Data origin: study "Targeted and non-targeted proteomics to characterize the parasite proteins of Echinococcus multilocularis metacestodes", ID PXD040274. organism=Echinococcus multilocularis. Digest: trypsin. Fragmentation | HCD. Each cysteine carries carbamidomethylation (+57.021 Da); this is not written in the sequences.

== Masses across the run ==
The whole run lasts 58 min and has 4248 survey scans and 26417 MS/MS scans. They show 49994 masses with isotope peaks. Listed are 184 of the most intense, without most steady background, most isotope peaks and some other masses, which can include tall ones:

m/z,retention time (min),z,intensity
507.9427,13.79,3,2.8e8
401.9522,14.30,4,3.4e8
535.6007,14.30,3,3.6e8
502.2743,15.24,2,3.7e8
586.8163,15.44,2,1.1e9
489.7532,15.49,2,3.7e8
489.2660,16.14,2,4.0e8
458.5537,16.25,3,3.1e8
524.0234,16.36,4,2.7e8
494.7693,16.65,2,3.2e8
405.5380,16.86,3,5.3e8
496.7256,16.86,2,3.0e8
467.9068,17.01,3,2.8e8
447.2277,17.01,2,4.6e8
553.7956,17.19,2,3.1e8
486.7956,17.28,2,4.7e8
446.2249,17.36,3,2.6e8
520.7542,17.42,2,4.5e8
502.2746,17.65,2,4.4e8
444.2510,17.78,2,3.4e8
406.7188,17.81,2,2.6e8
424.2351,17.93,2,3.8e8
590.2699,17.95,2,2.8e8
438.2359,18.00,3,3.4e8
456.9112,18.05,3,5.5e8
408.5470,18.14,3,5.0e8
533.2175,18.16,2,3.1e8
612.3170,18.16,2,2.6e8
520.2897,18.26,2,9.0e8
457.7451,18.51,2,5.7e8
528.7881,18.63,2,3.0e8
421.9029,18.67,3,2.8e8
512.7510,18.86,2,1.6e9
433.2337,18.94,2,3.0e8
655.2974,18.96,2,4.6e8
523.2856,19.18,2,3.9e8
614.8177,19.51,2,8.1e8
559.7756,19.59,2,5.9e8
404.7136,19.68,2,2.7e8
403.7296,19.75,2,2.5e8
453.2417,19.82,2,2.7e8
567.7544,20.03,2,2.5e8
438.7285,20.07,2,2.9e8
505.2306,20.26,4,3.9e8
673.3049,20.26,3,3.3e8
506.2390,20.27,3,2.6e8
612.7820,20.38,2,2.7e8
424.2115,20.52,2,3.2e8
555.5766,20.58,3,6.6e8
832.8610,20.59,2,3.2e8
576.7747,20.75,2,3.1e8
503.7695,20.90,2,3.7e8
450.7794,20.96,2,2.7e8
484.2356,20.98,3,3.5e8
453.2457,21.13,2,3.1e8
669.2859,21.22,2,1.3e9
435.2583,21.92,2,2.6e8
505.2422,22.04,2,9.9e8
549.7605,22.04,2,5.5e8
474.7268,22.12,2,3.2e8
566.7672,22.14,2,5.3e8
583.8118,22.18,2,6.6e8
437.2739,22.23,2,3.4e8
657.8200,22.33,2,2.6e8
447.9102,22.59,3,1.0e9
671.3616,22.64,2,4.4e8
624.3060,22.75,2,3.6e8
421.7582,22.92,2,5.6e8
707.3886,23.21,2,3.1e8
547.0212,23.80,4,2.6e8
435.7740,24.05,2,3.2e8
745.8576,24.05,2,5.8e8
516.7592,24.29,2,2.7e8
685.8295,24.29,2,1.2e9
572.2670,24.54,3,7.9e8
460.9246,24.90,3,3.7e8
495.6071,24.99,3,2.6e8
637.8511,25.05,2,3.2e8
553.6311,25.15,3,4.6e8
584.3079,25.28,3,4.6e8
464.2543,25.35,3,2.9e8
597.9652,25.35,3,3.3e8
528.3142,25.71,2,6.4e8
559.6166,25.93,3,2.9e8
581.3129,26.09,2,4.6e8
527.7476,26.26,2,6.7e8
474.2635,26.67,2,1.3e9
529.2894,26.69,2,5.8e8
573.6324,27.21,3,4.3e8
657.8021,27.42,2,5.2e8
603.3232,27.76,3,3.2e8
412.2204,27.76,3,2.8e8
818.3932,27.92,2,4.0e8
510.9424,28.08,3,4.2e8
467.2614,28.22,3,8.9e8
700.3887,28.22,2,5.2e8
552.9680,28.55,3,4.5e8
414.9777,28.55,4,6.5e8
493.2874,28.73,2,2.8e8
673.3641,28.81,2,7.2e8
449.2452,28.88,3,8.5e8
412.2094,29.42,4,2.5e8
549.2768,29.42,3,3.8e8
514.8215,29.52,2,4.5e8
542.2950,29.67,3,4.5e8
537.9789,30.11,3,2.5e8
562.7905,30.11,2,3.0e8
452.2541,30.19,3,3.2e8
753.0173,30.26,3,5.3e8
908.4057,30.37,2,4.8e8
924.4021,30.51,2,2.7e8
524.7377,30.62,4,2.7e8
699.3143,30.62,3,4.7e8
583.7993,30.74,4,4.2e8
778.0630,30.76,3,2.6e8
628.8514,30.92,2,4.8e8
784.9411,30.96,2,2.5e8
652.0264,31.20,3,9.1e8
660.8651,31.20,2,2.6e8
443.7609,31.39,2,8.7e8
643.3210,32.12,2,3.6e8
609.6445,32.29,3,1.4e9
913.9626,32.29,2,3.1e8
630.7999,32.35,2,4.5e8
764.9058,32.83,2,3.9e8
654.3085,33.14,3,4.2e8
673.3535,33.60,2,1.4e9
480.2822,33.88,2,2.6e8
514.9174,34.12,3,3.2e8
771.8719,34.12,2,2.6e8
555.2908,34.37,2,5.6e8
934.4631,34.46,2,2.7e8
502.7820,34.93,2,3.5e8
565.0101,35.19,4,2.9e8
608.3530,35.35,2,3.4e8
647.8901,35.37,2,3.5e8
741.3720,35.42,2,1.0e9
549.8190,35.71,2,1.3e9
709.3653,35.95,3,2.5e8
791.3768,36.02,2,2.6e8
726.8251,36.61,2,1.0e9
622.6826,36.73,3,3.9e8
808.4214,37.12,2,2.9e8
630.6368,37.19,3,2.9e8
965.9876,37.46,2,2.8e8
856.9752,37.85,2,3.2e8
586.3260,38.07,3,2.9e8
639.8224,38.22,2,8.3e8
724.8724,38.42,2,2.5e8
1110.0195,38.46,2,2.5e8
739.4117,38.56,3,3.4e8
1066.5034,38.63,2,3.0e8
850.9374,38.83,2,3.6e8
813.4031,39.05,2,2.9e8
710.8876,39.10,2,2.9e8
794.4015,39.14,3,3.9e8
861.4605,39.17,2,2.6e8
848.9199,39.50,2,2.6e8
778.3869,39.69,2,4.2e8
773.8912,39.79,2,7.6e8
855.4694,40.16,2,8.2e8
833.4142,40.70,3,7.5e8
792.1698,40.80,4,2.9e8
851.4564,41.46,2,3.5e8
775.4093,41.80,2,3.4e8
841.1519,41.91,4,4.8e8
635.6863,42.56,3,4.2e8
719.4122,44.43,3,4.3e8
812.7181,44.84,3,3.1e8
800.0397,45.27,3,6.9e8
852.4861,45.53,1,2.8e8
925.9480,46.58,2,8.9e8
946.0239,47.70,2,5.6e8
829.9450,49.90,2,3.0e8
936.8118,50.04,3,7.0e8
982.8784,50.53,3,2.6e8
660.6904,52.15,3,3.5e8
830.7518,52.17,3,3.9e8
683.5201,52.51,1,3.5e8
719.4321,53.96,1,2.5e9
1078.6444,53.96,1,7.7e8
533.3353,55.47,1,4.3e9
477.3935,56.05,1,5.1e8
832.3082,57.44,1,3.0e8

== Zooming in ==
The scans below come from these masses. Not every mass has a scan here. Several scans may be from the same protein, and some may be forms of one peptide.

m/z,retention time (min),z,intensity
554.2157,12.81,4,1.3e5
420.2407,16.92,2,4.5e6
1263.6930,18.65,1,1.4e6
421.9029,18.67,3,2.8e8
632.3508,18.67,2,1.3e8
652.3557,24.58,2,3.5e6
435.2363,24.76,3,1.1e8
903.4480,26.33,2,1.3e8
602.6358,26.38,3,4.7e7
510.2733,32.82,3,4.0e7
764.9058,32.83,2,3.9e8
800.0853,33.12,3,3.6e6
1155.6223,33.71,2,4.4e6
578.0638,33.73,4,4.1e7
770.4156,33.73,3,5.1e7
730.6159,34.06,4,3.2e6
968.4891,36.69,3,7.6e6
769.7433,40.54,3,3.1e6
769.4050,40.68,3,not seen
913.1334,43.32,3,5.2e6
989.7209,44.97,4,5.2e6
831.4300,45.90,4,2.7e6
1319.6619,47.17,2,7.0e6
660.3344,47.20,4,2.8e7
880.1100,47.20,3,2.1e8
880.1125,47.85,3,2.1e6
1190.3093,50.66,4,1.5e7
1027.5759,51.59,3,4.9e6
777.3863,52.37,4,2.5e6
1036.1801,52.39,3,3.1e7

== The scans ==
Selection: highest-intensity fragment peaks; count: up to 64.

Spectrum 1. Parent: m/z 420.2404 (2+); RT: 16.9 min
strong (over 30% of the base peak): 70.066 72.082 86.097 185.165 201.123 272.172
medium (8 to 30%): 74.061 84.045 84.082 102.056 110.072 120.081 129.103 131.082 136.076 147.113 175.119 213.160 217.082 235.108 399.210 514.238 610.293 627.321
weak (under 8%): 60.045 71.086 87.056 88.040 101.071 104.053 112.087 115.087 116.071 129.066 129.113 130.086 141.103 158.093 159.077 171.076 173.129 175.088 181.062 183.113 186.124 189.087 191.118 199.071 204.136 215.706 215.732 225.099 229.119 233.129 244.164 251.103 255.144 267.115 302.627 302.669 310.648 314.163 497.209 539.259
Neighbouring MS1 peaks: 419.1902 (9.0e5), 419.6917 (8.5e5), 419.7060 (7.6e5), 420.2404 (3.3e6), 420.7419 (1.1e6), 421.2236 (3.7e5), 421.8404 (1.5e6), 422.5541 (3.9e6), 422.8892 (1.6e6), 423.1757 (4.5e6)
Candidates:
1) LVIDSHR, probable
Marked peaks: 86.097 -> imm L/I; 185.165 -> a2; 72.082 -> imm V; 201.123 -> ID-CO internal; 175.119 -> y1; 399.210 -> y3; 627.321 -> y5; 514.238 -> y4; 213.160 -> b2; 110.072 -> imm H; 610.293 -> y5-NH3; 88.040 -> imm D; 60.045 -> imm S; 229.119 -> ID internal; 112.087 -> imm R-NH3; 158.093 -> y1-NH3; 314.163 -> y5++; 225.099 -> SH internal; 497.209 -> y4-NH3; 129.113 -> imm R

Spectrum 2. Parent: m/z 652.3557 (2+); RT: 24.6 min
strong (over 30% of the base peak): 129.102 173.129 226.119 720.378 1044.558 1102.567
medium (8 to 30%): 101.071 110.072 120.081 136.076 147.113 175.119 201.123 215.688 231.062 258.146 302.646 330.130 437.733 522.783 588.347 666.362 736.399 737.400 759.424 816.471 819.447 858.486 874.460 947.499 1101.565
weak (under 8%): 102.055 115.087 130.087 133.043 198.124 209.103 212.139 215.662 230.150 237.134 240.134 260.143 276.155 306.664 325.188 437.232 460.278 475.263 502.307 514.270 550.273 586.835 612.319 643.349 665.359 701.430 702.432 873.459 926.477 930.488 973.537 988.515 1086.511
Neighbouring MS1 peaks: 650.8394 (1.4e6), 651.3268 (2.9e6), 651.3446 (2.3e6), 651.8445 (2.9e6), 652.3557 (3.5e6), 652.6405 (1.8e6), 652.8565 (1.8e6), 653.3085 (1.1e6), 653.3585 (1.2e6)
Candidates:
1) MKPQVGINGFGR, probable
Marked peaks: 1044.558 -> y10; 720.378 -> y7; 819.447 -> y8; 175.119 -> y1; 522.783 -> y10++; 737.400 -> b7-NH3; 101.071 -> imm Q; 947.499 -> y9; 120.081 -> imm F; 325.188 -> PQV internal; 550.273 -> y5; 643.349 -> precursor-H2O++; 514.270 -> y10-NH3++; 260.143 -> b2; 586.835 -> y11++

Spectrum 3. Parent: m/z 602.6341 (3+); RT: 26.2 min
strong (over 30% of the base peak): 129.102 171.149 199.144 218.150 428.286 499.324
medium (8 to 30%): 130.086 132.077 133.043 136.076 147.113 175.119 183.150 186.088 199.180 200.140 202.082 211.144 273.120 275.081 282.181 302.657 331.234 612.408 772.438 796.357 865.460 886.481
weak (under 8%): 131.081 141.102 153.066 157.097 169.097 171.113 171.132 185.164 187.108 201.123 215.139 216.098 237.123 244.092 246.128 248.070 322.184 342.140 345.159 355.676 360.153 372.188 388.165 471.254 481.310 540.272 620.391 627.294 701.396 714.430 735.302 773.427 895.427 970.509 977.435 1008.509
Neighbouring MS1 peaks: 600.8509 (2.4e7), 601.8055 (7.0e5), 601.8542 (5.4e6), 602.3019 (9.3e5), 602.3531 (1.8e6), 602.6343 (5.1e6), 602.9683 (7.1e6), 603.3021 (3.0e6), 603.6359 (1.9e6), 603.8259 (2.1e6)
Candidates:
1) VVSNASCTTNCLAPLAK, confident
Marked peaks: 171.149 -> a2; 428.286 -> y4; 199.144 -> b2; 499.324 -> y5; 218.150 -> y2; 129.102 -> y1-H2O; 612.408 -> y6; 202.082 -> SN internal; 282.181 -> LAP internal; 147.113 -> y1; 133.043 -> imm C(cam); 772.438 -> y7; 273.120 -> SNA internal; 886.481 -> y8; 211.144 -> PL internal; 183.150 -> PL-CO internal; 130.086 -> y1-NH3; 275.081 -> NC internal; 200.140 -> y2-H2O; 186.088 -> NA internal; 331.234 -> y3; 471.254 -> b5; 388.165 -> NCL internal; 360.153 -> SNAS internal; 372.188 -> VSNA internal; 345.159 -> CLA internal; 141.102 -> AP-CO internal; 169.097 -> AP internal; 187.108 -> VS internal; 216.098 -> TN internal; 201.123 -> y2-NH3; 248.070 -> SC internal; 970.509 -> y9-NH3

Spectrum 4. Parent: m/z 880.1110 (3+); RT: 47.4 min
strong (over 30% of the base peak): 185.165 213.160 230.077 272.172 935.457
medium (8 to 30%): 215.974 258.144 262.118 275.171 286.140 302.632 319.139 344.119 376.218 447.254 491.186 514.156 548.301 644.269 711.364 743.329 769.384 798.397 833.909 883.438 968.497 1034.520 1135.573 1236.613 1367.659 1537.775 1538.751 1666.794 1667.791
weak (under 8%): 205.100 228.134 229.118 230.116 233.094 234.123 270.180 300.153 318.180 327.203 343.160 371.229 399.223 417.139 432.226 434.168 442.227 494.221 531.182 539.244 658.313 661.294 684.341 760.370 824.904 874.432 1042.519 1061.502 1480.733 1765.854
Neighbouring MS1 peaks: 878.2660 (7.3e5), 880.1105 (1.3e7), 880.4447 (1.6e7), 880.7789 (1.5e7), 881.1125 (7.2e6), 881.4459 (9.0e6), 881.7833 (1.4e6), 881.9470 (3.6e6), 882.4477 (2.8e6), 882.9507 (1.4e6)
Candidates:
1) VINDNFGIVEGLMTTVHSYTATQK, confident
Marked peaks: 185.165 -> a2; 935.457 -> y8; 213.160 -> b2; 230.077 -> ND internal; 1236.613 -> y11; 1367.659 -> y12; 798.397 -> y7; 883.438 -> y16++; 1034.520 -> y9; 344.119 -> NDN internal; 1537.775 -> y14; 548.301 -> y5; 1135.573 -> y10; 968.497 -> y18++; 376.218 -> y3; 491.186 -> NDNF internal; 258.144 -> y2-NH3; 286.140 -> VEG internal; 769.384 -> y14++; 319.139 -> NFG internal; 1667.791 -> y15 isotope; 262.118 -> NF internal; 711.364 -> y6; 1666.794 -> y15; 743.329 -> b7-NH3; 275.171 -> y2; 833.909 -> y15++; 447.254 -> y4; 327.203 -> b3; 318.180 -> FGI internal; 229.118 -> VE internal; 233.094 -> MT internal; 343.160 -> IND internal; 228.134 -> IN internal; 234.123 -> NF-CO internal; 399.223 -> GIVE internal; 434.168 -> DNFG internal; 539.244 -> b5-NH3; 874.432 -> precursor-NH3+++; 442.227 -> b4; 1765.854 -> y16; 760.370 -> b7; 300.153 -> EGL internal; 824.904 -> y15-H2O++; 205.100 -> MT-CO internal; 684.341 -> y12++; 1480.733 -> y13; 270.180 -> GIV internal

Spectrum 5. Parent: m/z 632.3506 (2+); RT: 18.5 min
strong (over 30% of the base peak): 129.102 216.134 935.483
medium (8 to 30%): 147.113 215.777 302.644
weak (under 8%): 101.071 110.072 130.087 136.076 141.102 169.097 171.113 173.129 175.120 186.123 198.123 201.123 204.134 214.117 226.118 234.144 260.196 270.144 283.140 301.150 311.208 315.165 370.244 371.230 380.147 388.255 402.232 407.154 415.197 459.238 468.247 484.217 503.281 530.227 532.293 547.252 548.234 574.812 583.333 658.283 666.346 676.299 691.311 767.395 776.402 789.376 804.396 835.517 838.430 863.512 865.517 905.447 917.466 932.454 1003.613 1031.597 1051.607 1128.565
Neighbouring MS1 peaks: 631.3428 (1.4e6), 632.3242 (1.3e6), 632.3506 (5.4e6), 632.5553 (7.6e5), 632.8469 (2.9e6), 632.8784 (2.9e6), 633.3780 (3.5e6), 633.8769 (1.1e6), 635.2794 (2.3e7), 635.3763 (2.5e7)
Candidates:
1) LSKPATYDQIK, confident
Marked peaks: 129.102 -> y1-H2O; 935.483 -> y8; 147.113 -> y1; 130.087 -> y1-NH3; 767.395 -> y6; 838.430 -> y7; 468.247 -> y8++; 173.129 -> a2; 532.293 -> y9++; 371.230 -> y3-NH3; 548.234 -> PATYD internal; 388.255 -> y3; 101.071 -> imm Q; 201.123 -> b2; 666.346 -> y5; 503.281 -> y4; 459.238 -> y8-H2O++; 917.466 -> y8-H2O; 270.144 -> PAT internal; 311.208 -> b3-H2O; 407.154 -> YDQ internal; 260.196 -> y2; 370.244 -> y3-H2O; 136.076 -> imm Y; 380.147 -> TYD internal
Further peaks fit a co-eluting peptide: VNSVPRPIPASK [z=2] - 214.117 -> b2; 234.144 -> y2; 301.150 -> b3; 402.232 -> y4; 863.512 -> b8; 1031.597 -> b10

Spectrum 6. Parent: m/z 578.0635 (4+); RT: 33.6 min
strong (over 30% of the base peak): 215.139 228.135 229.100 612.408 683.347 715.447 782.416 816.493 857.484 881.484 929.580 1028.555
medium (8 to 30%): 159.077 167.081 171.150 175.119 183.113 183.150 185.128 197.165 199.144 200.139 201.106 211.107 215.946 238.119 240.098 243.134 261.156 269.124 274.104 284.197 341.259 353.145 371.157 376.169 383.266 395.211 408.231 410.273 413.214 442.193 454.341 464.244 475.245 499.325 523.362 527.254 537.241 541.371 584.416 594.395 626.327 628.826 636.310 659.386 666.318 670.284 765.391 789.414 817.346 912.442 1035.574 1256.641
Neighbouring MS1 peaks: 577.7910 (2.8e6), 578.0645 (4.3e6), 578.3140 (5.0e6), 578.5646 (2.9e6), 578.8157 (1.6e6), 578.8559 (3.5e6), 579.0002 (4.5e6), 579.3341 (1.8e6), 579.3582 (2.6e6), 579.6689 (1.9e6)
Candidates:
1) KVIISAPSADAPMFVVGVNHEK, confident
Marked peaks: 683.347 -> y6; 782.416 -> y7; 612.408 -> b6; 881.484 -> y8; 1028.555 -> y9; 376.169 -> PMF internal; 371.157 -> PSAD internal; 442.193 -> PSADA internal; 1256.641 -> y11; 628.826 -> y11++; 527.254 -> y4; 274.104 -> SAD internal; 413.214 -> y3; 666.318 -> y6-NH3; 584.416 -> a6; 765.391 -> y7-NH3; 454.341 -> b4; 541.371 -> b5; 1035.574 -> b11-H2O; 523.362 -> b5-H2O; 626.327 -> y5; 594.395 -> b6-H2O

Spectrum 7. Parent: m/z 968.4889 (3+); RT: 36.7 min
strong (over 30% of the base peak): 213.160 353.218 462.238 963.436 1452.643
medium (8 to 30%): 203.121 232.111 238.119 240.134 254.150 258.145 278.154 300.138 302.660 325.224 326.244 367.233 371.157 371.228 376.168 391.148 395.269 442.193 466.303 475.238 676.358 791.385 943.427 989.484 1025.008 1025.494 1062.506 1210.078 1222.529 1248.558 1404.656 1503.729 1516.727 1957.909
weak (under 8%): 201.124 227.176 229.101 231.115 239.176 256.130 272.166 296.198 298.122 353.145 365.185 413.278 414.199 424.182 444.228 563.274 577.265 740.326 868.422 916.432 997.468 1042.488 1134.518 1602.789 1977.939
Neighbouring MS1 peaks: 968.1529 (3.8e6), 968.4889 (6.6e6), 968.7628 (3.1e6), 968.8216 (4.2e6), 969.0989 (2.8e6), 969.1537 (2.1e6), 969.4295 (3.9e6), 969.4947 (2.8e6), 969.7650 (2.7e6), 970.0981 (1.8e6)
Candidates:
1) VIISAPSADAPMFVVGVNHEKYDPSMK with an M+1 precursor, confident
Marked peaks: 462.238 -> y4; 213.160 -> b2; 371.157 -> PSAD internal; 1404.656 -> y12; 1210.078 -> y22++; 989.484 -> y17++; 442.193 -> PSADA internal; 240.134 -> EK-H2O internal; 395.269 -> b4-H2O; 1503.729 -> y13; 326.244 -> b3; 258.145 -> EK internal; 1025.008 -> y18++; 1248.558 -> y10; 278.154 -> y2; 300.138 -> APM internal; 238.119 -> SAP-H2O internal; 376.168 -> PMF internal; 475.238 -> PMFV internal; 466.303 -> b5-H2O; 201.124 -> IS internal; 740.326 -> y6; 365.185 -> y3; 413.278 -> b4; 444.228 -> y4-H2O; 997.468 -> y8; 1602.789 -> y14; 256.130 -> SAP internal; 868.422 -> y7; 229.101 -> PM internal; 1977.939 -> y17; 577.265 -> y5; 1134.518 -> y9; 227.176 -> II internal

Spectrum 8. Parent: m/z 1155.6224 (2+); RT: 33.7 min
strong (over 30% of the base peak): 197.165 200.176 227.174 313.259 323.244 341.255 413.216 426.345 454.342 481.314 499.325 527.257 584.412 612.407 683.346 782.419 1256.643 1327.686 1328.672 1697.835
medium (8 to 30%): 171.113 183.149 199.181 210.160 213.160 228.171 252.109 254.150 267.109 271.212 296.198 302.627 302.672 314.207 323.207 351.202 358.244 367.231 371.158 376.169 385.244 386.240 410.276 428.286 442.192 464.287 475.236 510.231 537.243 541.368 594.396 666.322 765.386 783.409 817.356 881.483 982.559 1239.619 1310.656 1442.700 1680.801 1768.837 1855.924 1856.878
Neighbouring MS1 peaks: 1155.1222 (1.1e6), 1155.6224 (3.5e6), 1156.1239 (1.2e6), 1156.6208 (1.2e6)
Candidates:
1) KVIISAPSADAPMFVVGVNHEK with an M+1 precursor, confident
Marked peaks: 1697.835 -> y16; 612.407 -> b6; 683.346 -> y6; 341.255 -> b3; 1256.643 -> y11; 782.419 -> y7; 527.257 -> y4; 1327.686 -> y12; 426.345 -> a4; 454.342 -> b4; 584.412 -> a6; 323.244 -> b3-H2O; 413.216 -> y3; 200.176 -> a2; 227.174 -> II internal; 313.259 -> a3; 594.396 -> b6-H2O; 371.158 -> PSAD internal; 228.171 -> b2; 199.181 -> II-CO internal; 541.368 -> b5; 881.483 -> y8; 1855.924 -> y18; 442.192 -> PSADA internal; 666.322 -> y6-NH3; 385.244 -> IISA internal; 210.160 -> b2-H2O; 314.207 -> IIS internal; 1310.656 -> y12-NH3; 213.160 -> VI internal; 982.559 -> b10; 252.109 -> NH internal; 376.169 -> PMF internal; 1680.801 -> y16-NH3; 510.231 -> y4-NH3; 267.109 -> HE internal; 475.236 -> PMFV internal; 765.386 -> y7-NH3; 296.198 -> IIS-H2O internal; 1239.619 -> y11-NH3; 1442.700 -> y13

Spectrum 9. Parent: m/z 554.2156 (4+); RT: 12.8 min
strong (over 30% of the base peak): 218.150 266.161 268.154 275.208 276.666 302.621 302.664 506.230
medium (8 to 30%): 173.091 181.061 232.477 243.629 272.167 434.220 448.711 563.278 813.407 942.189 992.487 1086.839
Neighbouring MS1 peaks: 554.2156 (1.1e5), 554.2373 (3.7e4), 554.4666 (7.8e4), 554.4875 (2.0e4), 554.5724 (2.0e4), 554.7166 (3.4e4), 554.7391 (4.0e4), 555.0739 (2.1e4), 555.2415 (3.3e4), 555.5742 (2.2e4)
Candidates: not identified

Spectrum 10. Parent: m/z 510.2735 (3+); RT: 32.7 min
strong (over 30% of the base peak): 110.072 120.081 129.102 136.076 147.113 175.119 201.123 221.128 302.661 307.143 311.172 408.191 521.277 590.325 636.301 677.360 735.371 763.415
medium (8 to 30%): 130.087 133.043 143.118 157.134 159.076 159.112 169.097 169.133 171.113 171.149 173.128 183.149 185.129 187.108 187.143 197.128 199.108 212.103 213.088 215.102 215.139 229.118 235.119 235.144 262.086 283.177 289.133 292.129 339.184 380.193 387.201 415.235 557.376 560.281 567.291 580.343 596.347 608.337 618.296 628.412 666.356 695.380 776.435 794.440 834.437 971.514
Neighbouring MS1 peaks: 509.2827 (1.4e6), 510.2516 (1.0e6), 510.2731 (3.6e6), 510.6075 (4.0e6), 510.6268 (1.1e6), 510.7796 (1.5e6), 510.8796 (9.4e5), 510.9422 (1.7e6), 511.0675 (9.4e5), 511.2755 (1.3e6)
Candidates:
1) VPTPNVSVVDLTCK, confident
Marked peaks: 636.301 -> y5; 307.143 -> y2; 408.191 -> y3; 677.360 -> b7-H2O; 129.102 -> y1-H2O; 735.371 -> y6; 311.172 -> PNV internal; 521.277 -> y4; 147.113 -> y1; 590.325 -> b6-H2O; 608.337 -> b6; 197.128 -> b2; 794.440 -> b8; 130.087 -> y1-NH3; 169.133 -> a2; 834.437 -> y7; 133.043 -> imm C(cam); 580.343 -> a6; 289.133 -> y2-H2O; 776.435 -> b8-H2O; 618.296 -> y5-H2O

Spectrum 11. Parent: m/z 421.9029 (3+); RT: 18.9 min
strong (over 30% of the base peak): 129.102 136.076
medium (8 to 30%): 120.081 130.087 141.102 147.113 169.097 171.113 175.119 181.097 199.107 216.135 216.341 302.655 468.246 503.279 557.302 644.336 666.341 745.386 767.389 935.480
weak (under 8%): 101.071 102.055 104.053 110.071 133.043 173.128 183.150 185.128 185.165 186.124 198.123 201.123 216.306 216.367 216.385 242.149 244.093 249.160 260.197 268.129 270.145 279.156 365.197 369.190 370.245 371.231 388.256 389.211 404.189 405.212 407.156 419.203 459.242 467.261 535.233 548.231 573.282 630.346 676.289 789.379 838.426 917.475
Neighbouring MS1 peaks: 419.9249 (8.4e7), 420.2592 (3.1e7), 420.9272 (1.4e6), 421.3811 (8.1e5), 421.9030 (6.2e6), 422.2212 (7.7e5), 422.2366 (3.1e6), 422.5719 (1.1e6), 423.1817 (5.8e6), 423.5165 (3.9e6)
Same neutral mass as scan 5, at another charge and at about the same time. Shared peaks include that scan's y2, y3, y4, y5, y6, y7, y8 and y8++.
Candidates:
1) LSKPATYDQIK, confident
Marked peaks: 129.102 -> y1-H2O; 136.076 -> imm Y; 935.480 -> y8; 147.113 -> y1; 503.279 -> y4; 130.087 -> y1-NH3; 468.246 -> y8++; 767.389 -> y6; 666.341 -> y5; 838.426 -> y7; 101.071 -> imm Q; 388.256 -> y3; 548.231 -> PATYD internal; 459.242 -> y8-H2O++; 260.197 -> y2; 917.475 -> y8-H2O; 270.145 -> PAT internal; 201.123 -> b2; 371.231 -> y3-NH3; 173.128 -> a2; 407.156 -> YDQ internal; 370.245 -> y3-H2O; 676.289 -> PATYDQ internal; 249.160 -> b5++

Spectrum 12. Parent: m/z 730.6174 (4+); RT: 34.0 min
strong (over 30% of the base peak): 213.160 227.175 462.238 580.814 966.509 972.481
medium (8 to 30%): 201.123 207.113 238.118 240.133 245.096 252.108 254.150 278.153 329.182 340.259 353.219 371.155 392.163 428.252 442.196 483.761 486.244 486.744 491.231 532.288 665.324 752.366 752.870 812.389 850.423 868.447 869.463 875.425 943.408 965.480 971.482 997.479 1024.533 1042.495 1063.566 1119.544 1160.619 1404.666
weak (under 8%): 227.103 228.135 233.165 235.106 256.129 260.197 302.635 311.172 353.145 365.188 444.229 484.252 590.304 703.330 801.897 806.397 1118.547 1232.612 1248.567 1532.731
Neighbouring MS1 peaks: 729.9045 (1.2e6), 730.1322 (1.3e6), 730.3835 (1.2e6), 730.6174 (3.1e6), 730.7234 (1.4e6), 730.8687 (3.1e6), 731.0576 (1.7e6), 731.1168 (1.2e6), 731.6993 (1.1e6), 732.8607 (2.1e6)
Candidates:
1) VIISAPSADAPM[Oxidation]FVVGVNHEKYDPSMK with an M+1 precursor, probable
Marked peaks: 462.238 -> y4; 213.160 -> b2; 371.155 -> PSAD internal; 997.479 -> y8; 875.425 -> y15++; 442.196 -> PSADA internal; 238.118 -> SAP-H2O internal; 752.870 -> y13++ isotope; 752.366 -> y13++; 278.153 -> y2; 665.324 -> y17+++; 392.163 -> PM[Oxidation]F internal; 850.423 -> y7-H2O; 1404.666 -> y12; 491.231 -> PM[Oxidation]FV internal; 812.389 -> y22+++; 256.129 -> SAP internal; 1248.567 -> y10; 365.188 -> y3; 590.304 -> PM[Oxidation]FVV internal; 801.897 -> y14++; 444.229 -> y4-H2O

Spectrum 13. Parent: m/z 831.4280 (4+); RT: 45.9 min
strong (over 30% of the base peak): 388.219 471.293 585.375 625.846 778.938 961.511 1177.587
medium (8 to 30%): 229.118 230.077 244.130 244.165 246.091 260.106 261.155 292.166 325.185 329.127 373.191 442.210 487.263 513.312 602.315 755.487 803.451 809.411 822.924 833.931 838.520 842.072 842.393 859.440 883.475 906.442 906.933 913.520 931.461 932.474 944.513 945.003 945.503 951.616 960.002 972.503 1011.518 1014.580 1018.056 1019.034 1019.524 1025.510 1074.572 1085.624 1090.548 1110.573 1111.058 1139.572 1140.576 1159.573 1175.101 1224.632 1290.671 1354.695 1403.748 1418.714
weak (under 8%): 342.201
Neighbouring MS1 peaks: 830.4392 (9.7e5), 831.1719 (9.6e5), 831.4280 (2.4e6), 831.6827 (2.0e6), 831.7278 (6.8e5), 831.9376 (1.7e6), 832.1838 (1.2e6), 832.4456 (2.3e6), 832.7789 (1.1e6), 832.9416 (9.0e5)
Candidates:
1) VINDNFGIVEGLMTTVHSYTATQKVVDGPSK with an M+2 precursor, probable
Marked peaks: 388.219 -> y4; 972.503 -> b9; 1140.576 -> b11-H2O; 1110.573 -> y21++; 809.411 -> y15++; 1224.632 -> y23++; 602.315 -> y6; 1025.510 -> y19++; 1175.101 -> y22++; 960.002 -> y18++

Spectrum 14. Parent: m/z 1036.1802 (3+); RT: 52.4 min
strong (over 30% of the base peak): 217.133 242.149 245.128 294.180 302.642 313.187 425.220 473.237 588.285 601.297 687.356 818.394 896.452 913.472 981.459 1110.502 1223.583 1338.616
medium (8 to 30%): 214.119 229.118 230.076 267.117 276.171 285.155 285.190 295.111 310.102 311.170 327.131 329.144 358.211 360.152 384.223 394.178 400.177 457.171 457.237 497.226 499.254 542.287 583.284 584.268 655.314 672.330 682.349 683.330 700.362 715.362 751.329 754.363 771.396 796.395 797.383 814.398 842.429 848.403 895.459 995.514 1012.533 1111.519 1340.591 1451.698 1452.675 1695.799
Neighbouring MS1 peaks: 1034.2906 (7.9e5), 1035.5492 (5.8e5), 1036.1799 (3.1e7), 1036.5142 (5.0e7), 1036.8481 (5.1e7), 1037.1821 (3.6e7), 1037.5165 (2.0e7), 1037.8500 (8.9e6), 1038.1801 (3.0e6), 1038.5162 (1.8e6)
Candidates:
1) AAVASNSVNVVAVNDPFIDLEYMVYMFK, confident
Marked peaks: 588.285 -> y4; 913.472 -> b10; 294.180 -> y2; 217.133 -> PF-CO internal; 245.128 -> PF internal; 473.237 -> DPFI internal; 425.220 -> y3; 242.149 -> b3; 1338.616 -> y10; 981.459 -> y7; 313.187 -> b4; 1110.502 -> y8; 687.356 -> y5; 896.452 -> b10-NH3; 818.394 -> y6; 601.297 -> b7; 1223.583 -> y9; 360.152 -> ASNS internal; 1451.698 -> y11; 1012.533 -> b11; 814.398 -> b9; 295.111 -> YM internal; 1695.799 -> y13; 584.268 -> b7-NH3; 214.119 -> VN internal; 230.076 -> ND internal; 895.459 -> b10-H2O; 715.362 -> PFIDLE internal; 329.144 -> VND internal; 583.284 -> b7-H2O; 797.383 -> b9-NH3; 384.223 -> NVVA internal; 229.118 -> ID internal; 285.155 -> AVN internal; 394.178 -> YMV internal; 682.349 -> b8-H2O; 995.514 -> b11-NH3; 700.362 -> b8; 683.330 -> b8-NH3; 358.211 -> PFI internal; 276.171 -> y2-H2O; 848.403 -> y13++; 796.395 -> b9-H2O; 267.117 -> YM-CO internal; 327.131 -> NDP internal; 285.190 -> a4

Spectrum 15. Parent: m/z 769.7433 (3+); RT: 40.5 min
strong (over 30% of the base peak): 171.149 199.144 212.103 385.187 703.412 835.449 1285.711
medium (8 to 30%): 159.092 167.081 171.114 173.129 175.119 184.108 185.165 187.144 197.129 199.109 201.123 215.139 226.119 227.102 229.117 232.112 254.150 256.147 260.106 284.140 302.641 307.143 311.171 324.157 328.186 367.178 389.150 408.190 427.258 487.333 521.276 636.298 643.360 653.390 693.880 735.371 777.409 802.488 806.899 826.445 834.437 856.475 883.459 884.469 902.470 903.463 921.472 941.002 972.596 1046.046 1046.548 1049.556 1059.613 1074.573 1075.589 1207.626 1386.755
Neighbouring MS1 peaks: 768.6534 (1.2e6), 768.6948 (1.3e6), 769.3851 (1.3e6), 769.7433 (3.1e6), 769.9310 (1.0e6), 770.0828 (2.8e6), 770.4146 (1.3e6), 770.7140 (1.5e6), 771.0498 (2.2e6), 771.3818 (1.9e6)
Candidates:
1) LTGMAFRVPTPNVSVVDLTCK with an M+2 precursor, confident
Marked peaks: 835.449 -> b16++; 385.187 -> b4-H2O; 187.144 -> a2; 884.469 -> b17-NH3++; 921.472 -> y8; 215.139 -> b2; 307.143 -> y2; 1046.548 -> y19++ isotope; 735.371 -> y6; 254.150 -> b3-H2O; 636.298 -> y5; 197.129 -> b2-H2O; 521.276 -> y4; 408.190 -> y3; 834.437 -> y7; 328.186 -> VDL internal; 1074.573 -> b10; 941.002 -> b18-NH3++; 260.106 -> GMA internal; 903.463 -> y8-H2O; 1046.046 -> y19++; 826.445 -> b16-H2O++; 311.171 -> PNV internal; 777.409 -> b7

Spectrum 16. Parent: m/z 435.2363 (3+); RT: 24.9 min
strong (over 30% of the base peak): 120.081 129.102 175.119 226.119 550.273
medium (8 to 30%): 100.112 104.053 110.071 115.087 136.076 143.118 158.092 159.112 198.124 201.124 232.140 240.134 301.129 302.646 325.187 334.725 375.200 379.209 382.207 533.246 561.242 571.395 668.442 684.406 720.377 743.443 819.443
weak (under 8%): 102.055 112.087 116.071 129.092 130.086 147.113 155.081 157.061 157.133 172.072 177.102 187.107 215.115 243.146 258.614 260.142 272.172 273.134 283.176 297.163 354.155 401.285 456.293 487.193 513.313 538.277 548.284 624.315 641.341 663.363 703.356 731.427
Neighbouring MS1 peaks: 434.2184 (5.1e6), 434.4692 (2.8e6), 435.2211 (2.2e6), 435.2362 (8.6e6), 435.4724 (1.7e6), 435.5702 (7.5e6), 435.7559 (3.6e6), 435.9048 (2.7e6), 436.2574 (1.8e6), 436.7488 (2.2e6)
Same neutral mass as scan 2, in a different charge state and at about the same time. Recurring here: that scan's b2, y1, y5, y7 and y8.
Candidates:
1) MKPQVGINGFGR, confident
Marked peaks: 550.273 -> y5; 175.119 -> y1; 120.081 -> imm F; 533.246 -> y5-NH3; 104.053 -> imm M; 232.140 -> y2; 720.377 -> y7; 325.187 -> PQV internal; 382.207 -> PQVG internal; 158.092 -> y1-NH3; 379.209 -> y3; 819.443 -> y8; 215.115 -> y2-NH3; 703.356 -> y7-NH3; 641.341 -> b6; 112.087 -> imm R-NH3; 663.363 -> y6; 624.315 -> b6-NH3; 260.142 -> b2

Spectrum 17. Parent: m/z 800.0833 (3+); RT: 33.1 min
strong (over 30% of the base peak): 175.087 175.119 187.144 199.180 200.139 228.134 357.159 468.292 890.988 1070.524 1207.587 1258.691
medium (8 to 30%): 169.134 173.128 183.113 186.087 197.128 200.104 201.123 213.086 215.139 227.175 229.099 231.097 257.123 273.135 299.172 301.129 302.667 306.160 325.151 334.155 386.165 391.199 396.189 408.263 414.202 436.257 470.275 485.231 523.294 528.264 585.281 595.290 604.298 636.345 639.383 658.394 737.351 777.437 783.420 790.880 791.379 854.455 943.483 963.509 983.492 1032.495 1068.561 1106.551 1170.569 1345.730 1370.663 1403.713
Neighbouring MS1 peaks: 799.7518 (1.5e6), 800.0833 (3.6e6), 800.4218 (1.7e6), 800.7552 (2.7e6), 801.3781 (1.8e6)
Candidates:
1) IIAQVNPMQPVTYGDSTIHVSK, probable
Marked peaks: 1207.587 -> y11; 199.180 -> a2; 227.175 -> b2; 1403.713 -> y13; 604.298 -> y11++; 943.483 -> y9; 595.290 -> y11-H2O++; 639.383 -> b6; 408.263 -> b4-H2O; 470.275 -> y4; 1106.551 -> y10

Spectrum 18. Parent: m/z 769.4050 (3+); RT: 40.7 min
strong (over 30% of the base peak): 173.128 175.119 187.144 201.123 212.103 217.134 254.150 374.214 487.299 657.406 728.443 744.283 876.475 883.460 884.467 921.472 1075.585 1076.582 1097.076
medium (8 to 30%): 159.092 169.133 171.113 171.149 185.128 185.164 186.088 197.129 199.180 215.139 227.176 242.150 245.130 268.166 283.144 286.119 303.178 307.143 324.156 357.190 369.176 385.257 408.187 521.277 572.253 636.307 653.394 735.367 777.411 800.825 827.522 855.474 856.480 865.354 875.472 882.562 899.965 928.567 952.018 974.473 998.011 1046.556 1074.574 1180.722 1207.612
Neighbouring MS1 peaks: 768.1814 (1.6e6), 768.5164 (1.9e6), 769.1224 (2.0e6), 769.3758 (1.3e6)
Candidates:
1) LTGMAFRVPTPNVSVVDLTCK with an M+1 precursor, likely
2) LTGMAFRVPTPDVSVVDLTCK, unlikely
Marked peaks under the best match: 884.467 -> b17-NH3++; 1076.582 -> b10 2nd isotope; 876.475 -> b8; 1075.585 -> b10 isotope; 254.150 -> b3-H2O; 187.144 -> a2; 921.472 -> y8; 215.139 -> b2; 307.143 -> y2; 735.367 -> y6; 636.307 -> y5; 1074.574 -> b10; 777.411 -> b7; 197.129 -> b2-H2O; 408.187 -> y3; 952.018 -> y17++; 521.277 -> y4

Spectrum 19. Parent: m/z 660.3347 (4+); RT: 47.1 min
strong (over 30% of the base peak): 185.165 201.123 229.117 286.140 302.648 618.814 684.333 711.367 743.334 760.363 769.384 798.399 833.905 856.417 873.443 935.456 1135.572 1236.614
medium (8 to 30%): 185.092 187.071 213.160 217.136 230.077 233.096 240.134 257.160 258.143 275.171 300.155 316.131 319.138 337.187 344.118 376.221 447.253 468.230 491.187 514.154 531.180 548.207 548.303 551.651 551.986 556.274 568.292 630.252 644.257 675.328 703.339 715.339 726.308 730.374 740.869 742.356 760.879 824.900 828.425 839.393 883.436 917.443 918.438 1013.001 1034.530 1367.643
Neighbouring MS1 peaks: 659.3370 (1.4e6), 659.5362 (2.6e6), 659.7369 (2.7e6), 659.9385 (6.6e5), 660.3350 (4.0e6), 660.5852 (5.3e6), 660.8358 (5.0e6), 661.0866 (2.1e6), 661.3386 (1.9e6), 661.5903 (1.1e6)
The same neutral mass as scan 4, in a different charge state and at about the same time. Shared peaks include scan 4's y9, y10, y11, y12, y12++, y14++, y15++ and y16++.
Candidates:
1) VINDNFGIVEGLMTTVHSYTATQK, confident
Marked peaks: 935.456 -> y8; 185.165 -> a2; 798.399 -> y7; 769.384 -> y14++; 743.334 -> b7-NH3; 760.363 -> b7; 684.333 -> y12++; 229.117 -> VE internal; 201.123 -> TV internal; 856.417 -> b8-NH3; 618.814 -> y11++; 833.905 -> y15++; 286.140 -> VEG internal; 873.443 -> b8; 1236.614 -> y11; 711.367 -> y6; 1135.572 -> y10; 213.160 -> b2; 1034.530 -> y9; 468.230 -> y8++; 824.900 -> y15-H2O++; 300.155 -> EGL internal; 556.274 -> b5; 258.143 -> y2-NH3; 548.303 -> y5; 230.077 -> ND internal; 376.221 -> y3; 257.160 -> y2-H2O; 187.071 -> EG internal; 319.138 -> NFG internal; 675.328 -> y12-H2O++; 1367.643 -> y12; 883.436 -> y16++; 568.292 -> y10++; 275.171 -> y2; 742.356 -> b7-H2O; 344.118 -> NDN internal; 447.253 -> y4; 491.187 -> NDNF internal; 918.438 -> y8-NH3; 760.879 -> y14-NH3++; 917.443 -> y8-H2O; 703.339 -> b6; 740.869 -> y13++; 233.096 -> MT internal

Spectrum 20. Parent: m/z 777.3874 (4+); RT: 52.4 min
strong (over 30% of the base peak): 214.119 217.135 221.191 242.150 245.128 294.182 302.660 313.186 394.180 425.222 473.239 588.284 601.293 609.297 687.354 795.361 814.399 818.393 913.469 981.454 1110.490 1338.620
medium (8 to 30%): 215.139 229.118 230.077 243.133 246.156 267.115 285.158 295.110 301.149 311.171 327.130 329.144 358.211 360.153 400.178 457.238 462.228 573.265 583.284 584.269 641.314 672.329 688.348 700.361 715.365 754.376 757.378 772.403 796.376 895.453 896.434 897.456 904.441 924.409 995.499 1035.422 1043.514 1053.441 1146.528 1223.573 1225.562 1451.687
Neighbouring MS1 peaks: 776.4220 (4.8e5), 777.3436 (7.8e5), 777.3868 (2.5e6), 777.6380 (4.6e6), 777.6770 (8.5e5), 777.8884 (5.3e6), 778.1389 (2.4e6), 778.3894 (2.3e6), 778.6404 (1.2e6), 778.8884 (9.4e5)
The same neutral mass as scan 14, in a different charge state and at about the same time. The peaks in common include that scan's y4, y5, y6, y7, y8, y9, y10 and y11.
Candidates:
1) AAVASNSVNVVAVNDPFIDLEYMVYMFK, confident
Marked peaks: 588.284 -> y4; 473.239 -> DPFI internal; 242.150 -> b3; 294.182 -> y2; 981.454 -> y7; 217.135 -> PF-CO internal; 687.354 -> y5; 425.222 -> y3; 913.469 -> b10; 245.128 -> PF internal; 818.393 -> y6; 313.186 -> b4; 1110.490 -> y8; 1338.620 -> y10; 814.399 -> b9; 394.180 -> YMV internal; 601.293 -> b7; 214.119 -> VN internal; 360.153 -> DPF internal; 583.284 -> b7-H2O; 215.139 -> LE-CO internal; 267.115 -> YM-CO internal; 230.077 -> ND internal; 1223.573 -> y9; 700.361 -> b8; 715.365 -> PFIDLE internal; 329.144 -> VND internal; 358.211 -> PFI internal; 1451.687 -> y11; 295.110 -> YM internal; 229.118 -> ID internal; 584.269 -> b7-NH3; 895.453 -> b10-H2O; 896.434 -> b10-NH3; 327.130 -> NDP internal; 243.133 -> LE internal; 995.499 -> b11-NH3; 301.149 -> NSV internal
Further peaks fit a co-eluting peptide: AFVHWYVGEGMEEGEFSEAR [z=3] - 246.156 -> y2; 462.228 -> y4; 609.297 -> y5; 641.314 -> b5; 795.361 -> y7; 924.409 -> y8; 1053.441 -> y9; 1146.528 -> b10

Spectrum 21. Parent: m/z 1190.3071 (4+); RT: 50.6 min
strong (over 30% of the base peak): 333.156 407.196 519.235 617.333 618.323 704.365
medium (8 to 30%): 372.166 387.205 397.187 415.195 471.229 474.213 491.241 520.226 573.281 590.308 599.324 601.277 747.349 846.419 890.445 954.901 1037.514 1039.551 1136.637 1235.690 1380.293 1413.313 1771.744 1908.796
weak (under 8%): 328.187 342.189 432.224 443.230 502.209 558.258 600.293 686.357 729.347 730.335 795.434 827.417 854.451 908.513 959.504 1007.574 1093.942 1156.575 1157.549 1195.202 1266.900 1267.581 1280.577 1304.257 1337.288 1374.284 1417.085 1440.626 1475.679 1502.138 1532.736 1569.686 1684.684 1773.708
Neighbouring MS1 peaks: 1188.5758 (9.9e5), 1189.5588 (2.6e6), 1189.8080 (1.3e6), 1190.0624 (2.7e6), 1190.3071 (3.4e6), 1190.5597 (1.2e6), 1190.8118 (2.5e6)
Candidates: no reliable match

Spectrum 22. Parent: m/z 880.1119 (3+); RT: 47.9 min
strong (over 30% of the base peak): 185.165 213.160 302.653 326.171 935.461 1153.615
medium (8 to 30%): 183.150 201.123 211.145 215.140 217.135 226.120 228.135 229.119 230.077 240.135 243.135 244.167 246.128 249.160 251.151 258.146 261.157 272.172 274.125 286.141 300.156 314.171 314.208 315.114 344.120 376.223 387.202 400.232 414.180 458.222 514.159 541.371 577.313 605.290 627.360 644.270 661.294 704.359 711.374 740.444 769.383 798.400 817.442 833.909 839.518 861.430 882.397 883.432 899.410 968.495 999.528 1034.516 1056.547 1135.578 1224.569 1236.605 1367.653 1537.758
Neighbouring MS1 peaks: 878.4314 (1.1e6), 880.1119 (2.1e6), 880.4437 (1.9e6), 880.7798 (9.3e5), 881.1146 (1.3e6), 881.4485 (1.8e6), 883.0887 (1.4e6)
Same precursor as scan 4 and at about the same time. The peaks in common include that scan's y10, y11, y12, y14, y14++, y15++, y16++ and y18++.
Candidates:
1) VINDNFGIVEGLMTTVHSYTATQK, confident
Marked peaks: 185.165 -> a2; 213.160 -> b2; 935.461 -> y8; 1236.605 -> y11; 798.400 -> y7; 1367.653 -> y12; 711.374 -> y6; 1135.578 -> y10; 344.120 -> NDN internal; 1537.758 -> y14; 883.432 -> y16++; 968.495 -> y18++; 258.146 -> y2-NH3; 769.383 -> y14++; 1034.516 -> y9; 300.156 -> EGL internal; 833.909 -> y15++; 286.141 -> VEG internal; 376.223 -> y3

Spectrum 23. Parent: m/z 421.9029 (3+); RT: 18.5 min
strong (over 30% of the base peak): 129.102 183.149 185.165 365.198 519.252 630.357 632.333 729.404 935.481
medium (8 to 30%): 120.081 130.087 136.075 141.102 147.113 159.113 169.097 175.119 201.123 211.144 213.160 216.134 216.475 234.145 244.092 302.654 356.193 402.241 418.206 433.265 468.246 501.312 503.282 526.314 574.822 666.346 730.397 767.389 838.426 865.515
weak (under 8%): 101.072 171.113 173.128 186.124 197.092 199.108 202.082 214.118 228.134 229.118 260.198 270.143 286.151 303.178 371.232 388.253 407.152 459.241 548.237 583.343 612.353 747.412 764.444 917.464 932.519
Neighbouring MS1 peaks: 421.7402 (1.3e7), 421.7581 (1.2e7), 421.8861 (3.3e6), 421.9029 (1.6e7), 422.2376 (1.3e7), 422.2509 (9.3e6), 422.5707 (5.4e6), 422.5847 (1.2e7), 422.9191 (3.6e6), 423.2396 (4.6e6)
Same precursor as scan 11 and at about the same time. The peaks in common include scan 11's y2, y3, y4, y5, y6, y7, y8 and y8++.
Candidates:
1) LSKPATYDQIK, confident
Marked peaks: 129.102 -> y1-H2O; 935.481 -> y8; 136.075 -> imm Y; 147.113 -> y1; 503.282 -> y4; 130.087 -> y1-NH3; 767.389 -> y6; 468.246 -> y8++; 838.426 -> y7; 666.346 -> y5; 201.123 -> b2; 260.198 -> y2; 459.241 -> y8-H2O++; 388.253 -> y3; 371.232 -> y3-NH3; 917.464 -> y8-H2O; 173.128 -> a2; 101.072 -> imm Q

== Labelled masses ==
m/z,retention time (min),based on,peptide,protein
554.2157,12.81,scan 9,unlabelled,-
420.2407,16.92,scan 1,LVIDSHR,Glyceraldehyde-3-phosphate dehydrogenase (Q27652)
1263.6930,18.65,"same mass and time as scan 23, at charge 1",LSKPATYDQIK,Glyceraldehyde-3-phosphate dehydrogenase (Q27652)
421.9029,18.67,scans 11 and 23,LSKPATYDQIK,Glyceraldehyde-3-phosphate dehydrogenase (Q27652)
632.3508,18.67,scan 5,LSKPATYDQIK,Glyceraldehyde-3-phosphate dehydrogenase (Q27652)
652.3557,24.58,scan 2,MKPQVGINGFGR,Glyceraldehyde-3-phosphate dehydrogenase (Q27652)
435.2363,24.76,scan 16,MKPQVGINGFGR,Glyceraldehyde-3-phosphate dehydrogenase (Q27652)
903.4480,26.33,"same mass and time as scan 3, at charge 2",VVSNASCTTNCLAPLAK,Glyceraldehyde-3-phosphate dehydrogenase (Q27652)
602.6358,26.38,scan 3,VVSNASCTTNCLAPLAK,Glyceraldehyde-3-phosphate dehydrogenase (Q27652)
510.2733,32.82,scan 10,VPTPNVSVVDLTCK,Glyceraldehyde-3-phosphate dehydrogenase (Q27652)
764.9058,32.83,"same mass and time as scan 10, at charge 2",VPTPNVSVVDLTCK,Glyceraldehyde-3-phosphate dehydrogenase (Q27652)
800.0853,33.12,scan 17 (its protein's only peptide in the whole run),IIAQVNPMQPVTYGDSTIHVSK,4 Hydroxybutyrate coenzyme A transferase (A0A087VYX2) (rests on one peptide)
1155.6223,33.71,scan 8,KVIISAPSADAPMFVVGVNHEK with an M+1 precursor,a variant or close relative of Glyceraldehyde-3-phosphate dehydrogenase (Q27652)
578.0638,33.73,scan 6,KVIISAPSADAPMFVVGVNHEK,a variant or close relative of Glyceraldehyde-3-phosphate dehydrogenase (Q27652)
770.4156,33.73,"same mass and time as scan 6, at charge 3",KVIISAPSADAPMFVVGVNHEK,a variant or close relative of Glyceraldehyde-3-phosphate dehydrogenase (Q27652)
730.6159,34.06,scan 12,VIISAPSADAPM[Oxidation]FVVGVNHEKYDPSMK with an M+1 precursor,a variant or close relative of Glyceraldehyde-3-phosphate dehydrogenase (Q27652)
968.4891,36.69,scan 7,VIISAPSADAPMFVVGVNHEKYDPSMK with an M+1 precursor,a variant or close relative of Glyceraldehyde-3-phosphate dehydrogenase (Q27652)
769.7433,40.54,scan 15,LTGMAFRVPTPNVSVVDLTCK with an M+2 precursor,Glyceraldehyde-3-phosphate dehydrogenase (Q27652)
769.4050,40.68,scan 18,LTGMAFRVPTPNVSVVDLTCK with an M+1 precursor (uncertain),"Glyceraldehyde-3-phosphate dehydrogenase (Q27652), if the peptide is right"
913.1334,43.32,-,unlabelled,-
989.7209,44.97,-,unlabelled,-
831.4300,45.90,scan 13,VINDNFGIVEGLMTTVHSYTATQKVVDGPSK with an M+2 precursor,Glyceraldehyde-3-phosphate dehydrogenase (Q27652)
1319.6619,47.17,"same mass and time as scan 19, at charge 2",VINDNFGIVEGLMTTVHSYTATQK,Glyceraldehyde-3-phosphate dehydrogenase (Q27652)
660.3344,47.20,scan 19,VINDNFGIVEGLMTTVHSYTATQK,Glyceraldehyde-3-phosphate dehydrogenase (Q27652)
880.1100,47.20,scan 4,VINDNFGIVEGLMTTVHSYTATQK,Glyceraldehyde-3-phosphate dehydrogenase (Q27652)
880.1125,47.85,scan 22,VINDNFGIVEGLMTTVHSYTATQK,Glyceraldehyde-3-phosphate dehydrogenase (Q27652)
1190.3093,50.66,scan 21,unlabelled,-
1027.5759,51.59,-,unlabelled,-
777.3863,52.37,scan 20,AAVASNSVNVVAVNDPFIDLEYMVYMFK,Glyceraldehyde-3-phosphate dehydrogenase (Q27652)
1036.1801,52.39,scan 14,AAVASNSVNVVAVNDPFIDLEYMVYMFK,Glyceraldehyde-3-phosphate dehydrogenase (Q27652)

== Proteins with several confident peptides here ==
- Scans 1, 2, 3, 4, 5, 6, 7, 8, 10, 11, 12, 13, 14, 15, 16, 19, 20, 22 and 23: 11 peptides of Glyceraldehyde-3-phosphate dehydrogenase (Q27652) or of its close relatives. Scan 18 may belong here too.